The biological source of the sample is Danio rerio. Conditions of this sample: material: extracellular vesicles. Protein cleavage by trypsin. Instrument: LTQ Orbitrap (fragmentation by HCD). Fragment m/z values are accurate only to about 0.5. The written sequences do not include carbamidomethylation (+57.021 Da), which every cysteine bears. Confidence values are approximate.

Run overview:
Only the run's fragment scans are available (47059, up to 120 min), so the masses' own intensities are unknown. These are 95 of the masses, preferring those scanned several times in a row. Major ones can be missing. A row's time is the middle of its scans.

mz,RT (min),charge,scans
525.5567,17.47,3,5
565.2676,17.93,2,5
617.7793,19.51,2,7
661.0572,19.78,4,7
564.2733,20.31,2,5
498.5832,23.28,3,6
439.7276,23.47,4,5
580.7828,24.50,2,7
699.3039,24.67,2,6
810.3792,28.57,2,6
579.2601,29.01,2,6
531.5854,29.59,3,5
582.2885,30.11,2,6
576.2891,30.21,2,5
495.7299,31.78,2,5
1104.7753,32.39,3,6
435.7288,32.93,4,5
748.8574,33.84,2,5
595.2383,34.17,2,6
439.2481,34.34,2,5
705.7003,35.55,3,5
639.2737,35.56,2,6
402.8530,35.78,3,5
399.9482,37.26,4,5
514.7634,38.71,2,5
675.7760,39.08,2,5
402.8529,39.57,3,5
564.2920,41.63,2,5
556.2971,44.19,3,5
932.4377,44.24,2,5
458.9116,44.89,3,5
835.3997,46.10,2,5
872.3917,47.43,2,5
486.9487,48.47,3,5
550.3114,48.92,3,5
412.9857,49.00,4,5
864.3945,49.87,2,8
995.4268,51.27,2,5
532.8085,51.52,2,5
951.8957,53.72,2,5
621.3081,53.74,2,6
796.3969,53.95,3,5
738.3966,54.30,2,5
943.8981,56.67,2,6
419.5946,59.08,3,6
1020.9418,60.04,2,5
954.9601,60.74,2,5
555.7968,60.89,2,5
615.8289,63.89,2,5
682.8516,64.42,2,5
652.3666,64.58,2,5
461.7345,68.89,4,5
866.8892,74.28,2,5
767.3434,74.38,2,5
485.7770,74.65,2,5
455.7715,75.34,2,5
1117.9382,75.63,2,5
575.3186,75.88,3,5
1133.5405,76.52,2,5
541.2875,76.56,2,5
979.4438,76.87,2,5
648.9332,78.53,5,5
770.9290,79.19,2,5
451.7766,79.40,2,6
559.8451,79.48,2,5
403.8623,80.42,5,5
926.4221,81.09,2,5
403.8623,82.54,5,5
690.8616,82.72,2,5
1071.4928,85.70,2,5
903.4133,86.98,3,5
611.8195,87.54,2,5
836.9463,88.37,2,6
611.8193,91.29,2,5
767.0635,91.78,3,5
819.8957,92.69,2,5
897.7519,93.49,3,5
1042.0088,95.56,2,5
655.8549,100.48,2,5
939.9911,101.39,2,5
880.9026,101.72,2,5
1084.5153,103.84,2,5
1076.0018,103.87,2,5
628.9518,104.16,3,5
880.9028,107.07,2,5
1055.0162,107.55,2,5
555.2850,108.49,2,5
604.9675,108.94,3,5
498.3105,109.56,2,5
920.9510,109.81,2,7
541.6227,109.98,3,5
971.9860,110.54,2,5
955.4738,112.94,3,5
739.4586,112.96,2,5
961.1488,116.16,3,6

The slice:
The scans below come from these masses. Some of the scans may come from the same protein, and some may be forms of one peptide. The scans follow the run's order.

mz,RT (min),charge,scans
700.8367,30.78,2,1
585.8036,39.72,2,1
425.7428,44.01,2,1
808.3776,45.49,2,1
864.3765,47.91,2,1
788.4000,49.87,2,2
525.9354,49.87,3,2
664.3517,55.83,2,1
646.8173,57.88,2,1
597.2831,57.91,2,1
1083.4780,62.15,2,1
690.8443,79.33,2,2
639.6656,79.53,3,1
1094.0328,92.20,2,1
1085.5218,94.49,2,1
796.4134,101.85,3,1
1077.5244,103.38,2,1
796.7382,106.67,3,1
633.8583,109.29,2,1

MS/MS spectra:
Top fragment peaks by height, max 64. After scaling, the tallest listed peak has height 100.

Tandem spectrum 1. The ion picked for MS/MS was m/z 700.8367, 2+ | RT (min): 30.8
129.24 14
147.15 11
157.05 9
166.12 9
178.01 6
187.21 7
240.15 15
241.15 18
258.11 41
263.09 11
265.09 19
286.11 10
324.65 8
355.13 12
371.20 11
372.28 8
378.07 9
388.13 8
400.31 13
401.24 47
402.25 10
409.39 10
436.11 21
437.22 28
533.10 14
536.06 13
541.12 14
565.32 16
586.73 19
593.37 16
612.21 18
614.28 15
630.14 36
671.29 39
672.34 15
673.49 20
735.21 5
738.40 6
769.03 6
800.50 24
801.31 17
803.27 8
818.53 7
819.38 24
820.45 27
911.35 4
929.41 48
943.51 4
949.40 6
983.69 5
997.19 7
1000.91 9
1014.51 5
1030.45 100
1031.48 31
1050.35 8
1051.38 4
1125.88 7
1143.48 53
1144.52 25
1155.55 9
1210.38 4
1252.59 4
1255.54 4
First choice: EQITEEGNVPER (99%)
Assigned peaks:
1030.45	y9
1143.48	y10
929.41	y8
401.24	y3
258.11	b2
671.29	y6
1031.48	y9 isotope
1144.52	y10 isotope
800.50	y7
241.15	b2-NH3
614.28	y5
672.34	y6 isotope
240.15	b2-H2O
371.20	b3
402.25	y3 isotope
286.11	y2-H2O
157.05	y1-H2O
911.35	y8-H2O

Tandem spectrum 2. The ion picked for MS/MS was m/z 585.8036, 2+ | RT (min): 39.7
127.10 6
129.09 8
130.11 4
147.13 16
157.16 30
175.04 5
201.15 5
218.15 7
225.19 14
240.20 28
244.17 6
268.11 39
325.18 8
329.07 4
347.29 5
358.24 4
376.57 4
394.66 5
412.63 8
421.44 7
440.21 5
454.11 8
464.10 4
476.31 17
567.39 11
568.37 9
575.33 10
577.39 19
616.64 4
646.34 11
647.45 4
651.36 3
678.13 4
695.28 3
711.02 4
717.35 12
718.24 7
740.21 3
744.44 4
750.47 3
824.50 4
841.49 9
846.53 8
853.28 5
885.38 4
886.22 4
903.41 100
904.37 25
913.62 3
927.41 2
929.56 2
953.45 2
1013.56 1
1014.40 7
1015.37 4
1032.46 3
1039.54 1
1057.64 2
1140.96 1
First choice: (+26.02)-IQGEAAVEEAK (75%)
Assigned peaks:
903.41	y9
268.11	b2
240.20	a2
904.37	y9 isotope
476.31	y4
147.13	y1
717.35	y7
646.34	y6
575.33	y5
454.11	b4
129.09	y1-H2O
846.53	y8
325.18	b3
218.15	y2
1014.40	y10-NH3
718.24	y7 isotope
201.15	y2-NH3
347.29	y3
885.38	y9-H2O
647.45	y6 isotope
1015.37	y10-NH3 isotope
824.50	b8
695.28	b7
953.45	b9
1013.56	y10-H2O

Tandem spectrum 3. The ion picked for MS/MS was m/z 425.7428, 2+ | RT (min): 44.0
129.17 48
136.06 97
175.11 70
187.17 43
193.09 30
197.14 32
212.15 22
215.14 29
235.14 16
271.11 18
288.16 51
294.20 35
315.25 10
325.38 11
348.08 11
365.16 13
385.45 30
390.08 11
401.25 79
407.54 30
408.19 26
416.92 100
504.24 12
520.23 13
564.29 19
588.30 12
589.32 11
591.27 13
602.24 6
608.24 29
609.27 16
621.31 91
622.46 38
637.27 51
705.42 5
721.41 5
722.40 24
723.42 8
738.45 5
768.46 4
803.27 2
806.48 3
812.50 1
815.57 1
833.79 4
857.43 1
First choice: QTGYLLR (99%)
Assigned peaks:
416.92	precursor-H2O 2+
136.06	immonium Y
621.31	y5
401.25	y3
175.11	y1
288.16	y2
622.46	y5 isotope
722.40	y6
212.15	b2-H2O
564.29	y4
271.11	y2-NH3
723.42	y6 isotope
705.42	y6-NH3

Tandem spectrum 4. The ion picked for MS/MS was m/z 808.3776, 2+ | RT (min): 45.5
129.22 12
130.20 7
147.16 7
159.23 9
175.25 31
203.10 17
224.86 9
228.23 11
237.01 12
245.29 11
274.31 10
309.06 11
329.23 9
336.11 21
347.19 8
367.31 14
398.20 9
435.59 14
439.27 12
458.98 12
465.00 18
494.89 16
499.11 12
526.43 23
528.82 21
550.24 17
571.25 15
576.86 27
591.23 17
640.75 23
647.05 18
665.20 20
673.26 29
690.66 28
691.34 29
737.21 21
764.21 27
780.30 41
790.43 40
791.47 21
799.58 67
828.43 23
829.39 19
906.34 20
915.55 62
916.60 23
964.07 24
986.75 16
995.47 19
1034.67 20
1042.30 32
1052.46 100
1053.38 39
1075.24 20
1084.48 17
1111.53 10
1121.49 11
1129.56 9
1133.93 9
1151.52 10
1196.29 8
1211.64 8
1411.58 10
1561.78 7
First choice: unknown

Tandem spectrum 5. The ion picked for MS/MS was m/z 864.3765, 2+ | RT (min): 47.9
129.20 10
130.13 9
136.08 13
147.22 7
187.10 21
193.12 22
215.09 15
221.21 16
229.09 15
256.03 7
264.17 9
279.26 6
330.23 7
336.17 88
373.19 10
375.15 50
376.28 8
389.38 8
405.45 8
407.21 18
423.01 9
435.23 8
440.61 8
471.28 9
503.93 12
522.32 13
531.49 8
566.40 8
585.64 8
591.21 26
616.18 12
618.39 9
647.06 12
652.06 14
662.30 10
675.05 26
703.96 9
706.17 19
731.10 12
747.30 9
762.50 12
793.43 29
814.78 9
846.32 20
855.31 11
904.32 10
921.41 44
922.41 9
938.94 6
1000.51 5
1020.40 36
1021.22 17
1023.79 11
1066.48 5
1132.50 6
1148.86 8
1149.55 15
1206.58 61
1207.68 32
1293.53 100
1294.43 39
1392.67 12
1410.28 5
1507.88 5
First choice: GYDVSGEVQSDSEPMK (99%)
Assigned peaks:
1293.53	y12
336.17	b3
1206.58	y11
375.15	y3
921.41	y8
1294.43	y12 isotope
1020.40	y9
1207.68	y11 isotope
793.43	y7
591.21	y5
193.12	a2
706.17	y6
407.21	a4
1021.22	y9 isotope
221.21	b2
1149.55	y10
522.32	b5
136.08	immonium Y
1392.67	y13
855.31	precursor-H2O 2+
904.32	y8-NH3
129.20	y1-H2O
922.41	y8 isotope
566.40	y10-H2O 2+
376.28	y3 isotope
435.23	b4
147.22	y1
1132.50	y10-NH3
1507.88	y14

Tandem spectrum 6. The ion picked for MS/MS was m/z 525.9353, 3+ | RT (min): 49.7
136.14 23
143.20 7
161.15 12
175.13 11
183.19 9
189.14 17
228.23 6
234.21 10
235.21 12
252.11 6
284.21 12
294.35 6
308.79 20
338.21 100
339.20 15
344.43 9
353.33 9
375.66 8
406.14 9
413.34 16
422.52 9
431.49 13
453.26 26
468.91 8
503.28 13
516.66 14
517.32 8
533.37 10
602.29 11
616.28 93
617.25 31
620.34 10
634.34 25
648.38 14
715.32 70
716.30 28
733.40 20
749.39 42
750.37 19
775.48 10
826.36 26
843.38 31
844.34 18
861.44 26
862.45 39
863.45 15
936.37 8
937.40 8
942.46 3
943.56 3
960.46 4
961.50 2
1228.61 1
First choice: IPHNATVQVYDYR (99%)
Assigned peaks:
338.21	y2
616.28	y4
715.32	y5
617.25	y4 isotope
843.38	y6
716.30	y5 isotope
826.36	y6-NH3
861.44	b8
453.26	y3
634.34	b6
136.14	immonium Y
308.79	y4 2+ or b6-H2O 2+
733.40	b7
844.34	y6 isotope
413.34	y6-H2O 2+
431.49	b8 2+
175.13	y1
533.37	b5
422.52	y6 2+ or b8-H2O 2+
183.19	a2
960.46	b9
942.46	y7
943.56	y7 isotope
961.50	b9 isotope
1228.61	y10

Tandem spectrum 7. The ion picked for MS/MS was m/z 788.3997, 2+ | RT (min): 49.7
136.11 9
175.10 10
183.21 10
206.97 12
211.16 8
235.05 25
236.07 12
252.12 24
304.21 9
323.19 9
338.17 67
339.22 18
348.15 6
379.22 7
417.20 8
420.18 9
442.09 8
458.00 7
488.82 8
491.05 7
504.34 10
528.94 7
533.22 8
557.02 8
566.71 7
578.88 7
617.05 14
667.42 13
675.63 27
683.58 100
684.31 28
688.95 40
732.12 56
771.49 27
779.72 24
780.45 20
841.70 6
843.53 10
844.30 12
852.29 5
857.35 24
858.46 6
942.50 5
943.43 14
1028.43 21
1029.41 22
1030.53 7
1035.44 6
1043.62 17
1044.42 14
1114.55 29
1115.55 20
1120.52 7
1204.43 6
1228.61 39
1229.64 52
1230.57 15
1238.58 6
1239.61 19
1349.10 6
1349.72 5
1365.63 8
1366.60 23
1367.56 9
The same neutral mass as scan 6, in a different charge state and at about the same time. The peaks in common include that scan's b5, y1, y2 and y10.
First choice: IPHNATVQVYDYR (99%)
Assigned peaks:
683.58	y11 2+
338.17	y2
732.12	y12 2+
1228.61	y10
1114.55	y9
779.72	precursor-H2O 2+
1115.55	y9 isotope
1043.62	y8
1044.42	y8 isotope
943.43	b9-NH3
844.30	b8-NH3
183.21	a2
843.53	y6 or b8-H2O
175.10	y1
136.11	immonium Y
1365.63	y11
533.22	b5
211.16	b2
348.15	b3
1238.58	b11

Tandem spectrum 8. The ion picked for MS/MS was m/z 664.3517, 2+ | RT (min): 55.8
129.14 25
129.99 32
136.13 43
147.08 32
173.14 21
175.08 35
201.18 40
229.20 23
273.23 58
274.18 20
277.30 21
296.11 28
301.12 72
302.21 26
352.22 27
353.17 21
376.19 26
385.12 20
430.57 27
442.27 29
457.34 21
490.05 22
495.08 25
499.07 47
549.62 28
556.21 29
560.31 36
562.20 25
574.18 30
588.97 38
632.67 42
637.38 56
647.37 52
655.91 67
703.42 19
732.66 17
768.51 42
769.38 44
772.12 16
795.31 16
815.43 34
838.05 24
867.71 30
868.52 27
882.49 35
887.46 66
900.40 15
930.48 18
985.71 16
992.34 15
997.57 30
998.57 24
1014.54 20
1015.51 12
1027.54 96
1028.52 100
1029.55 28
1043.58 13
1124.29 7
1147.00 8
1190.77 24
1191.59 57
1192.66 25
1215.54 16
First choice: HYCVVLNPAVR (99%)
Assigned peaks:
1027.54	y9
301.12	b2
273.23	a2
136.13	immonium Y
768.51	y7
560.31	b4
175.08	y1
867.71	y8
556.21	y5
442.27	y4
1190.77	y10
274.18	y2

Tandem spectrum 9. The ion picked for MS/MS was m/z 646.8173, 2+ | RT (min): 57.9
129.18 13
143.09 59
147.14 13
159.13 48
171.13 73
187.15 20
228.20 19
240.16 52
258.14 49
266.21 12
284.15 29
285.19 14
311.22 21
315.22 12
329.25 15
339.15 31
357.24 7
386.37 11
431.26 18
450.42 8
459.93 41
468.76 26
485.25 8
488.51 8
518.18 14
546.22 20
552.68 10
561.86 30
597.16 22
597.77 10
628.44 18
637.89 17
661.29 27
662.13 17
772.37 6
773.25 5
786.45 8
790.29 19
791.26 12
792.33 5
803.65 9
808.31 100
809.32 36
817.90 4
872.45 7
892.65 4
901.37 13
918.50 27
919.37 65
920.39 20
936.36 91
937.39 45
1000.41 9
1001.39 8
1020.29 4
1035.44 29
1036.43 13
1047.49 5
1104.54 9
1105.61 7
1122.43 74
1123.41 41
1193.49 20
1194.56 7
First choice: VASVQFDDFHK (99%)
Assigned peaks:
808.31	y6
936.36	y7
1122.43	y9
171.13	b2
919.37	y7-NH3
143.09	a2
240.16	b3-H2O
258.14	b3
937.39	y7 isotope
1123.41	y9 isotope
809.32	y6 isotope
339.15	b4-H2O
561.86	y9 2+
284.15	y2
1035.44	y8
661.29	y5
468.76	y7 2+
597.16	y10 2+
1193.49	y10
920.39	y7-NH3 isotope
546.22	y4
790.29	y6-H2O
431.26	y3
637.89	precursor-H2O 2+
329.25	a4
518.18	y8 2+
147.14	y1
1036.43	y8 isotope
266.21	y2-H2O
1104.54	y9-H2O
485.25	b5
357.24	b4
1194.56	y10 isotope
1105.61	y9-H2O isotope

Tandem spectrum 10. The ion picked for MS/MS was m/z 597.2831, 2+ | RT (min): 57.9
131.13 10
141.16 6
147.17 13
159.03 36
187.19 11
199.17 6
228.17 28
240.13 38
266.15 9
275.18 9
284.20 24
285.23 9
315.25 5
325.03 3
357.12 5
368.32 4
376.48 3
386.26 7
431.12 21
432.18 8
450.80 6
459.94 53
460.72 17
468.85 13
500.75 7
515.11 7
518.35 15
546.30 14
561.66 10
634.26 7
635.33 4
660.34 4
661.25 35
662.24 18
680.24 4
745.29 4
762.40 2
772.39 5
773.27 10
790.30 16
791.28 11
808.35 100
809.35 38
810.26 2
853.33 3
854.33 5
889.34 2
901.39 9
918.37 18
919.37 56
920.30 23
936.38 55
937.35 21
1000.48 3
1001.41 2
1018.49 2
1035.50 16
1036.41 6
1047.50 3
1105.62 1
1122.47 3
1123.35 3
Against scan 9, this peptide measures about 99.07 Da lighter. Shared peaks include scan 9's y5, y6, y7, y7 2+, y8, y8 2+, y9 and y9 2+. Moved by the same mass: that scan's b3 to 159.03 (b2 here), b5 to 386.26 (b4 here).
First choice: ASVQFDDFHK (99%)
Assigned peaks:
808.35	y6
919.37	y7-NH3
936.38	y7
459.94	y7-H2O 2+
240.13	b3-H2O
809.35	y6 isotope
159.03	b2
661.25	y5
284.20	y2
920.30	y7-NH3 isotope
937.35	y7 isotope
431.12	y3
918.37	y7-H2O
662.24	y5 isotope
1035.50	y8
790.30	y6-H2O
518.35	y8 2+
546.30	y4
468.85	y7 2+
147.17	y1
561.66	y9 2+
131.13	a2
266.15	y2-H2O
432.18	y3 isotope
386.26	b4
141.16	b2-H2O
1036.41	y8 isotope
745.29	b7-H2O
368.32	b4-H2O
1122.47	y9
1047.50	b9
1123.35	y9 isotope
1018.49	y8-NH3

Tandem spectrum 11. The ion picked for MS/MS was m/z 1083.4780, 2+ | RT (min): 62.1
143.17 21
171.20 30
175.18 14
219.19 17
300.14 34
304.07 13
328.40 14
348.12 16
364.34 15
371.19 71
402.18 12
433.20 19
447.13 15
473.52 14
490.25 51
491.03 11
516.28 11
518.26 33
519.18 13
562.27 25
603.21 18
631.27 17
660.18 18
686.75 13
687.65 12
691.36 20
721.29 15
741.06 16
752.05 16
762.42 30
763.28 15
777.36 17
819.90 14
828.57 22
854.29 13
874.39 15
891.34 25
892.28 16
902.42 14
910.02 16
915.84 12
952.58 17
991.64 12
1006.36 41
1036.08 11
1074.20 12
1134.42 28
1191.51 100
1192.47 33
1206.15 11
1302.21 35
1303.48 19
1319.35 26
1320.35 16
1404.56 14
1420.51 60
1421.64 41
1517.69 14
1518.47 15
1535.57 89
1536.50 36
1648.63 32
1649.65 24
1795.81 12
First choice: AVEAFIDTQGQDEAEEEER (99%)
Assigned peaks:
1191.51	y10
1535.57	y13
371.19	b4
1420.51	y12
490.25	a5
1421.64	y12 isotope
1006.36	y8
1536.50	y13 isotope
300.14	b3
518.26	b5
1192.47	y10 isotope
1648.63	y14
171.20	b2
762.42	y6
1134.42	y9
562.27	y4
891.34	y7
1649.65	y14 isotope
143.17	a2
691.36	y5
433.20	y3
660.18	y11 2+
631.27	b6
892.28	y7 isotope
763.28	y6 isotope
874.39	y7-NH3
1404.56	b13
175.18	y1
519.18	b5 isotope
304.07	y2
1795.81	y15

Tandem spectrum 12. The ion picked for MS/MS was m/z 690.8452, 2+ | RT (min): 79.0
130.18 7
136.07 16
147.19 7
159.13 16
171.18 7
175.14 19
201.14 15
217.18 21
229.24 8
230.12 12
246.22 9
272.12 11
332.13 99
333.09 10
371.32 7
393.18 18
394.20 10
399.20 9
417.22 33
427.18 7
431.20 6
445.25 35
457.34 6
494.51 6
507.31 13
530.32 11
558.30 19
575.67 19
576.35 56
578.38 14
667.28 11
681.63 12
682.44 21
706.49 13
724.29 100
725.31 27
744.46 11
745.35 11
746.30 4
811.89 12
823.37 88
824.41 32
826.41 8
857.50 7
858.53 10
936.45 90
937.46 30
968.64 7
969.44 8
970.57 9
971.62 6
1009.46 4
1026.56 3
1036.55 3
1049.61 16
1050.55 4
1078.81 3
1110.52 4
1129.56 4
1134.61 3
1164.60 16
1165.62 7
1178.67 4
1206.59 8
First choice: TDDILVGCGGFVK (99%)
Assigned peaks:
724.29	y7
332.13	b3
936.45	y9
823.37	y8
445.25	b4
417.22	a4
824.41	y8 isotope
937.46	y9 isotope
725.31	y7 isotope
217.18	b2
558.30	b5
393.18	y3
1164.60	y11
1049.61	y10
507.31	y5
530.32	a5
667.28	y6
246.22	y2
229.24	y2-NH3
1206.59	a12
1165.62	y11 isotope
130.18	y1-NH3
147.19	y1
427.18	b4-H2O
1050.55	y10 isotope

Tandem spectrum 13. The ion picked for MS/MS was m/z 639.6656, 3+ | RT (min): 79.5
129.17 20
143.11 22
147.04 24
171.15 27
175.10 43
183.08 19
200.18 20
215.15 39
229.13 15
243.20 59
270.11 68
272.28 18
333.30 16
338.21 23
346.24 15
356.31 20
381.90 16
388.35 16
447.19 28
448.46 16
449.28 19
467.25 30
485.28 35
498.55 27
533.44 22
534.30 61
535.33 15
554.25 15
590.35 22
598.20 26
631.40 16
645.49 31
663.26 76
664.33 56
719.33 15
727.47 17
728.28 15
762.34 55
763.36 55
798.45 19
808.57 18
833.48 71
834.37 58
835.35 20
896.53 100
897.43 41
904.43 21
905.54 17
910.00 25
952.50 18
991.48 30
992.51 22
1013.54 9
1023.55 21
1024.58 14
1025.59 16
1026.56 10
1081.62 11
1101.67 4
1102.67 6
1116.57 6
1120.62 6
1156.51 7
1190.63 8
First choice: ELLELEAQSAAVESTGAAK (99%)
Assigned peaks:
663.26	y7
833.48	y9
534.30	y6
243.20	b2 or b4 2+
762.34	y8
215.15	a2
485.28	b4
991.48	y11
467.25	b4-H2O
447.19	y5
598.20	b5
147.04	y1
338.21	b3-H2O
992.51	y11 isotope
904.43	y10
356.31	b3
798.45	b7
381.90	y8 2+
535.33	y6 isotope
346.24	y4
1013.54	b9
1190.63	y13

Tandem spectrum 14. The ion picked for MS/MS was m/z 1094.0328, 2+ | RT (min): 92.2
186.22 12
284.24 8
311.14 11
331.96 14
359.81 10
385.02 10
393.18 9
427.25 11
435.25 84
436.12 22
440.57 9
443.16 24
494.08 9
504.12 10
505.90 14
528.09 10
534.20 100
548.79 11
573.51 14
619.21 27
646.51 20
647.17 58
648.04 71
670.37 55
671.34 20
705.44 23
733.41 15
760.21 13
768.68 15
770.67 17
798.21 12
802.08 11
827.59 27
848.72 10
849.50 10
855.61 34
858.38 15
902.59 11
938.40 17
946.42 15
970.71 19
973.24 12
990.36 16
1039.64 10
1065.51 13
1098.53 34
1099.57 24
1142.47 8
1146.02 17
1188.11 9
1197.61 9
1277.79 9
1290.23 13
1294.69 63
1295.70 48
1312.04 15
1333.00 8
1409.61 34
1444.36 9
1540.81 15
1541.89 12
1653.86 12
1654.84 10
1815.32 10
First choice: (-17.03)-QYCVIMDPVGADGKPQLGQK (99%)
Assigned peaks:
534.20	b4
435.25	b3
648.04	y13 2+
1294.69	y13
647.17	b5
670.37	y6
1295.70	y13 isotope
1409.61	y14
1098.53	y11
855.61	y8
619.21	a5
827.59	y16 2+
1099.57	y11 isotope
705.44	y14 2+
436.12	b3 isotope
671.34	y6 isotope
970.71	y9
990.36	b8
1540.81	y15
331.96	y3
573.51	y5
760.21	b6-H2O
798.21	y7
1653.86	y16
1541.89	y15 isotope
973.24	b8-NH3
427.25	y4-H2O
1654.84	y16 isotope
1197.61	y12

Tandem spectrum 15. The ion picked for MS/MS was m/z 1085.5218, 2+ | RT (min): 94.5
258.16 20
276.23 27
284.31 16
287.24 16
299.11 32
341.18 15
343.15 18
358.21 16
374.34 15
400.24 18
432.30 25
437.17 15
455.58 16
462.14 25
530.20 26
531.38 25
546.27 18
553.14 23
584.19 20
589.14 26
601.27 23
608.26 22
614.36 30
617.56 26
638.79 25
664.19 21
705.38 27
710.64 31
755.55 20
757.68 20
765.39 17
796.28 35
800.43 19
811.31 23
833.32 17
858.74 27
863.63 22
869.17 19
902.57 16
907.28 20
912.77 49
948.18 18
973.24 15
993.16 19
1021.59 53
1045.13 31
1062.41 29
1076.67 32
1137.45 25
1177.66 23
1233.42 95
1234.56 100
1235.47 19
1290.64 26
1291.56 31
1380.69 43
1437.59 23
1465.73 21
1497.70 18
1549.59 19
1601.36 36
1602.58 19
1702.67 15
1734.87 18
First choice: AVIGQTYM(+15.99)LTQDEELWEK (99%)
Assigned peaks:
710.64	y11-H2O 2+
705.38	a7
276.23	y2
1290.64	y10
462.14	y3
1177.66	y9
553.14	b6-NH3
1437.59	y11
863.63	b8-NH3
258.16	y2-H2O
833.32	y6
284.31	b3
341.18	b4

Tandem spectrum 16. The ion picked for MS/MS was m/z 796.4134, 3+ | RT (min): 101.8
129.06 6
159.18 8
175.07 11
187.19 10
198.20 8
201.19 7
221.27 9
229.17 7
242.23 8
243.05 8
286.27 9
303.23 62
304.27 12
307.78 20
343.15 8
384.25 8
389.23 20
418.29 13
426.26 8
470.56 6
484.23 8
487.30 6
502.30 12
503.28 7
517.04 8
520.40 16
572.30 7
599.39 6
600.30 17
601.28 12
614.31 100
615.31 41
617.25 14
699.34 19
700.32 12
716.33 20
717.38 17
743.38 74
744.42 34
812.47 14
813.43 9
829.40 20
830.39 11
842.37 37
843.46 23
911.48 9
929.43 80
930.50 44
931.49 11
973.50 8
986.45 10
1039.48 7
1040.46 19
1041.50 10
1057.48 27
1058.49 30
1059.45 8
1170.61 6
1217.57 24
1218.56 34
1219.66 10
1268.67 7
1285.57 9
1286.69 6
First choice: FGQNGLVISSVDIQSVEPVDQR (99%)
Assigned peaks:
614.31	y5
929.43	y8
743.38	y6
303.23	y2
930.50	y8 isotope
615.31	y5 isotope
842.37	y7
744.42	y6 isotope
1057.48	y9
1217.57	b12
843.46	y7 isotope
716.33	b7
829.40	b8
307.78	y5 2+
1040.46	y9-NH3
699.34	b7-NH3
600.30	b12-H2O 2+ or b6-NH3
812.47	b8-NH3
617.25	b6
418.29	y3
502.30	b10 2+
175.07	y1
830.39	b8 isotope
986.45	b10-NH3
1041.50	y9-NH3 isotope
911.48	y8-H2O
1285.57	y11
813.43	b8-NH3 isotope
1039.48	y9-H2O
1268.67	y11-NH3
1286.69	y11 isotope
487.30	b5-NH3
1170.61	y10
599.39	b6-H2O

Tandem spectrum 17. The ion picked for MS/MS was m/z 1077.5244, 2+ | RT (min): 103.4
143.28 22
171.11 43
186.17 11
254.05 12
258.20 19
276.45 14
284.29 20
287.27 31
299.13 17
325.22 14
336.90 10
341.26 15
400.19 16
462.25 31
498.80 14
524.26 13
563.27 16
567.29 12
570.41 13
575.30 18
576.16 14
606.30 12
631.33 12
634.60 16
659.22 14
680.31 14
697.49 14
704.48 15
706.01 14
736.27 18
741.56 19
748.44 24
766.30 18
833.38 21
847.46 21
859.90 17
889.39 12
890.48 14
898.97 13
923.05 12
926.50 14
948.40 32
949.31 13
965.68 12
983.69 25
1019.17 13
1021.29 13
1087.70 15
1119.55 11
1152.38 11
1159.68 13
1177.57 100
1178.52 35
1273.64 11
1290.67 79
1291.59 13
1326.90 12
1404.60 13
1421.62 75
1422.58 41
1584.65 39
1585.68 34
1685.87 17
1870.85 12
Against scan 15, this peptide measures about 15.99 Da lighter. The peaks in common include that scan's b3, b4, y3, y6, y9 and y10. Shifted by that mass: scan 15's y11 to 1421.62.
First choice: AVIGQTYMLTQDEELWEK (99%)
Assigned peaks:
1177.57	y9
1290.67	y10
1421.62	y11
171.11	b2
1422.58	y11 isotope
1584.65	y12
1178.52	y9 isotope
1585.68	y12 isotope
948.40	y7
462.25	y3
833.38	y6
847.46	b8-NH3
284.29	b3
258.20	y2-H2O
575.30	y4
1685.87	y13
704.48	y5
341.26	b4
949.31	y7 isotope
1291.59	y10 isotope
1404.60	y11-NH3
570.41	b6
1870.85	y15
1273.64	y10-NH3

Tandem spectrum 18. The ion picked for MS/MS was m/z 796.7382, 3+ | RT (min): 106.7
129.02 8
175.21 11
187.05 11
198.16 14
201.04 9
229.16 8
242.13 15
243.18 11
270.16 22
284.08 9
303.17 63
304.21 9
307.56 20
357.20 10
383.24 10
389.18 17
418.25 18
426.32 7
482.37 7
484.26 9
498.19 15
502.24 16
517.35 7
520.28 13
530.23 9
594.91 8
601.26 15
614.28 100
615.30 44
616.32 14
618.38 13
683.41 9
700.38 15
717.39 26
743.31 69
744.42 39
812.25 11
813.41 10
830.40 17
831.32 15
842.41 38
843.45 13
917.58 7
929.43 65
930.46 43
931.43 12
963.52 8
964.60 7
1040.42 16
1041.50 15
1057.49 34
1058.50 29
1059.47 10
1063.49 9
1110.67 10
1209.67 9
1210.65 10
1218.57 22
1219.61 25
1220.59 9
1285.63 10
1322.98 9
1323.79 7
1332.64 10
Against scan 16, this peptide measures about 0.97 Da heavier. Shared peaks include that scan's y2, y3, y5, y6, y7, y8, y9 and y11.
First choice: FGQN(+0.98)GLVISSVDIQSVEPVDQR (90%) / FGQ(+0.98)NGLVISSVDIQSVEPVDQR (10%)
These differ only in where the modification sits.
Assigned peaks (best match):
614.28	y5
743.31	y6
929.43	y8
303.17	y2
615.30	y5 isotope
930.46	y8 isotope
744.42	y6 isotope
842.41	y7
1057.49	y9
717.39	b7
1218.57	b12
418.25	y3
830.40	b8
700.38	b7-NH3
843.45	y7 isotope
618.38	b6
187.05	b2-H2O
175.21	y1
1285.63	y11
917.58	b9
517.35	y4

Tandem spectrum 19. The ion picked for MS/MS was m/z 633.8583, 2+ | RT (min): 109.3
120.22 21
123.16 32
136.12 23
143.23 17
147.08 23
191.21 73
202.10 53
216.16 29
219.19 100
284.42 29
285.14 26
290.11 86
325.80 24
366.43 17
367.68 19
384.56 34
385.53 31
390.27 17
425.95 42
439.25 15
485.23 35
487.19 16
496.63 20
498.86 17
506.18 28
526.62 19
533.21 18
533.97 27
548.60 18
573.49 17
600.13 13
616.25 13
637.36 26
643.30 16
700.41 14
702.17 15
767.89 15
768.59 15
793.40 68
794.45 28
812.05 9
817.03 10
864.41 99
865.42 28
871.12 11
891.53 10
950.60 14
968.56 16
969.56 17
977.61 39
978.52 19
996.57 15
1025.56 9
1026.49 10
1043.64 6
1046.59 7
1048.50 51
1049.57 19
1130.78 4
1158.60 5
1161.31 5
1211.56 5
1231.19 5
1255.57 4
First choice: AFALAGVTFEIK (99%)
Assigned peaks:
219.19	b2
864.41	y8
290.11	b3
191.21	a2
793.40	y7
1048.50	y10
977.61	y9
865.42	y8 isotope
794.45	y7 isotope
637.36	y5
147.08	y1
1049.57	y10 isotope
978.52	y9 isotope

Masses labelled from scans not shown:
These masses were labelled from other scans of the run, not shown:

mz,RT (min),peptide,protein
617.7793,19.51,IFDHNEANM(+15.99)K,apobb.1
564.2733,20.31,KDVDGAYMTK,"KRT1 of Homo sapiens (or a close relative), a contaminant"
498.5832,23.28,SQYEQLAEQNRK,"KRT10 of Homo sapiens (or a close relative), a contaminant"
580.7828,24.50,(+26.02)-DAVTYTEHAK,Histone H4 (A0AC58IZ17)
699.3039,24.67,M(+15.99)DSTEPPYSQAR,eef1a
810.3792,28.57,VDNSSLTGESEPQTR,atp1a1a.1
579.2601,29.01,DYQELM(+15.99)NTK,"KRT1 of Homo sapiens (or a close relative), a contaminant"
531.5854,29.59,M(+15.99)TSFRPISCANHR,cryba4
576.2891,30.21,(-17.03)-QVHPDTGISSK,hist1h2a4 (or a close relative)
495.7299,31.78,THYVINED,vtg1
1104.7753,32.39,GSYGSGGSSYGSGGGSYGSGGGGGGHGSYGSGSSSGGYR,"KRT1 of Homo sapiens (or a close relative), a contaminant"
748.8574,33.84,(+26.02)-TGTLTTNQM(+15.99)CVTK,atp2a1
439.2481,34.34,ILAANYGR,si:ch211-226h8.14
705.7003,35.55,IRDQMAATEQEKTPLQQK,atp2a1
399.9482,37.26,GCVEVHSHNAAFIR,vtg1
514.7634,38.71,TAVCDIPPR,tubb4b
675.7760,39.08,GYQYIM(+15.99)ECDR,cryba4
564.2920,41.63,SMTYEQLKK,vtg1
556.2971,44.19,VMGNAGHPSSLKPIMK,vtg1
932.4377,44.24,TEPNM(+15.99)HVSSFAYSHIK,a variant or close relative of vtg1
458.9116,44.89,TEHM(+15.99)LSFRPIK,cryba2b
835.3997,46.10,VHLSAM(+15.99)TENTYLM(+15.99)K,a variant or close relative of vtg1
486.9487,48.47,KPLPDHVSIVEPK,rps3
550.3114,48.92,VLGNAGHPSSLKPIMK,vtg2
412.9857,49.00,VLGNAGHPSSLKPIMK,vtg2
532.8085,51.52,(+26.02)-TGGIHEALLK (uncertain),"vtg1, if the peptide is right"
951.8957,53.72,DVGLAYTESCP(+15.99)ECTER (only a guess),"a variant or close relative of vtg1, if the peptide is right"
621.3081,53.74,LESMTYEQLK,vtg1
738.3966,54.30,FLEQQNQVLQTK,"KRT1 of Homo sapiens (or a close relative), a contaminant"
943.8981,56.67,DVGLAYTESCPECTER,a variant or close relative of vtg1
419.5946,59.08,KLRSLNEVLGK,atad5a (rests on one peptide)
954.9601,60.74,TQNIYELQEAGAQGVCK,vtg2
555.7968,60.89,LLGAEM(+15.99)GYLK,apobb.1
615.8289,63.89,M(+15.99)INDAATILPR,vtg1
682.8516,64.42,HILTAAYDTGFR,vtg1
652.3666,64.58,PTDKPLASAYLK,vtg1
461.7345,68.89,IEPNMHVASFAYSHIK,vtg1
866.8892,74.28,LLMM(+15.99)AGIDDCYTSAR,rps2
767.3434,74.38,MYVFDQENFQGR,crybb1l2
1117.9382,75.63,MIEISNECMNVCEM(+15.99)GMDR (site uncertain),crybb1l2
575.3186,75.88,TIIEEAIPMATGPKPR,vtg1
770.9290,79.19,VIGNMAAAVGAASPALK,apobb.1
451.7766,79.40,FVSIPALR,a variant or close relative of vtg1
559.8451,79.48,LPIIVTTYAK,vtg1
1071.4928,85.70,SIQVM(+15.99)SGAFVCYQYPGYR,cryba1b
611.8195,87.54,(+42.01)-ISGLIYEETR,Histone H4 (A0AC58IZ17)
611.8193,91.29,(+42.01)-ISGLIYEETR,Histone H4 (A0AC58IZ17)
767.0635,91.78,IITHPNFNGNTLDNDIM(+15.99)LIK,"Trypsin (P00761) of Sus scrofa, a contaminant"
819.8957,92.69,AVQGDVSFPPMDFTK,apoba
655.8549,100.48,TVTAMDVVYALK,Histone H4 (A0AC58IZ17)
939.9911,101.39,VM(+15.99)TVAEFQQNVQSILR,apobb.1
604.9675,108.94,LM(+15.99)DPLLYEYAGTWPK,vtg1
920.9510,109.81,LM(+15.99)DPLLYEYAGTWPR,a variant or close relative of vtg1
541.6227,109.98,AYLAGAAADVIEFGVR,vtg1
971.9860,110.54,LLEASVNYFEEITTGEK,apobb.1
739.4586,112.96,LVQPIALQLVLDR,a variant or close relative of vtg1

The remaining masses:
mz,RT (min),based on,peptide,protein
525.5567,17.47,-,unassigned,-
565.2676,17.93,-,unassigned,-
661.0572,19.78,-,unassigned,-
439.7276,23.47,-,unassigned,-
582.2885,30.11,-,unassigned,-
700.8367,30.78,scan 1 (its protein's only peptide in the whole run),EQITEEGNVPER,slc35f6 (rests on one peptide)
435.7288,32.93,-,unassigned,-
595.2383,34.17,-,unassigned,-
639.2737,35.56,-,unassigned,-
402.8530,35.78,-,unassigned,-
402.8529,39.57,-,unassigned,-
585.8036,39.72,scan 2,(+26.02)-IQGEAAVEEAK (uncertain),"mvp, if the peptide is right"
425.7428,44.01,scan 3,QTGYLLR,nomo
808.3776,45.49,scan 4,unassigned,-
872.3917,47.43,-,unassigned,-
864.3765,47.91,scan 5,GYDVSGEVQSDSEPMK,nomo
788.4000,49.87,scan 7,IPHNATVQVYDYR,mvp
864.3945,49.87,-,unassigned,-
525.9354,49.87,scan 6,IPHNATVQVYDYR,mvp
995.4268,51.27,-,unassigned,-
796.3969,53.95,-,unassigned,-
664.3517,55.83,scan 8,HYCVVLNPAVR,mvp
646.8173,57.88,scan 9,VASVQFDDFHK,mvp
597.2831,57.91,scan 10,ASVQFDDFHK,mvp
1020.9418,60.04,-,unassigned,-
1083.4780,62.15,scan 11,AVEAFIDTQGQDEAEEEER,a variant or close relative of mvp
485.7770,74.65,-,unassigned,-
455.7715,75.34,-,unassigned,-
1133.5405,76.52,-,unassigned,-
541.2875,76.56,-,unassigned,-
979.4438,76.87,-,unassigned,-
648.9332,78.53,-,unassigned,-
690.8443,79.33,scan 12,TDDILVGCGGFVK,nomo
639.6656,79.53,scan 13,ELLELEAQSAAVESTGAAK,mvp
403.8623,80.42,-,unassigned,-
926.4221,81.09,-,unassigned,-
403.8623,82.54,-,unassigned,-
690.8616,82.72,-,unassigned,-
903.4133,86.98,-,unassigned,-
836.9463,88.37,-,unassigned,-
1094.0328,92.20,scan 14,(-17.03)-QYCVIMDPVGADGKPQLGQK,mvp
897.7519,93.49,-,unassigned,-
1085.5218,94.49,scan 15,AVIGQTYM(+15.99)LTQDEELWEK,mvp
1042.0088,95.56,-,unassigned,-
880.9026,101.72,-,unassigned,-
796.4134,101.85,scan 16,FGQNGLVISSVDIQSVEPVDQR,mvp
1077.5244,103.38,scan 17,AVIGQTYMLTQDEELWEK,mvp
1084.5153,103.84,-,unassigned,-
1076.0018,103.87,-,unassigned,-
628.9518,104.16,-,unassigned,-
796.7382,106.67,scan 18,FGQN(+0.98)GLVISSVDIQSVEPVDQR (site uncertain),mvp
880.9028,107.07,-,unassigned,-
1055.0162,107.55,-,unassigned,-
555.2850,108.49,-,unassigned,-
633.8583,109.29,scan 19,AFALAGVTFEIK,nomo
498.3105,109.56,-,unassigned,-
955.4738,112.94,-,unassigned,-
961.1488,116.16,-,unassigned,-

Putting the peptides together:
- Scans 3, 5, 12 and 19: 4 peptides of BOS complex subunit NOMO1 (nomo, X1WEJ6). These scans cover residues 23-35, 207-222, 579-585 and 858-869 of its 1208 residues.
- Scans 6, 7, 8, 9, 10, 11, 13, 14, 15, 16, 17 and 18: 9 peptides of Major vault protein (mvp, Q6P3L0) or of its close relatives. Scan 2 may belong here too.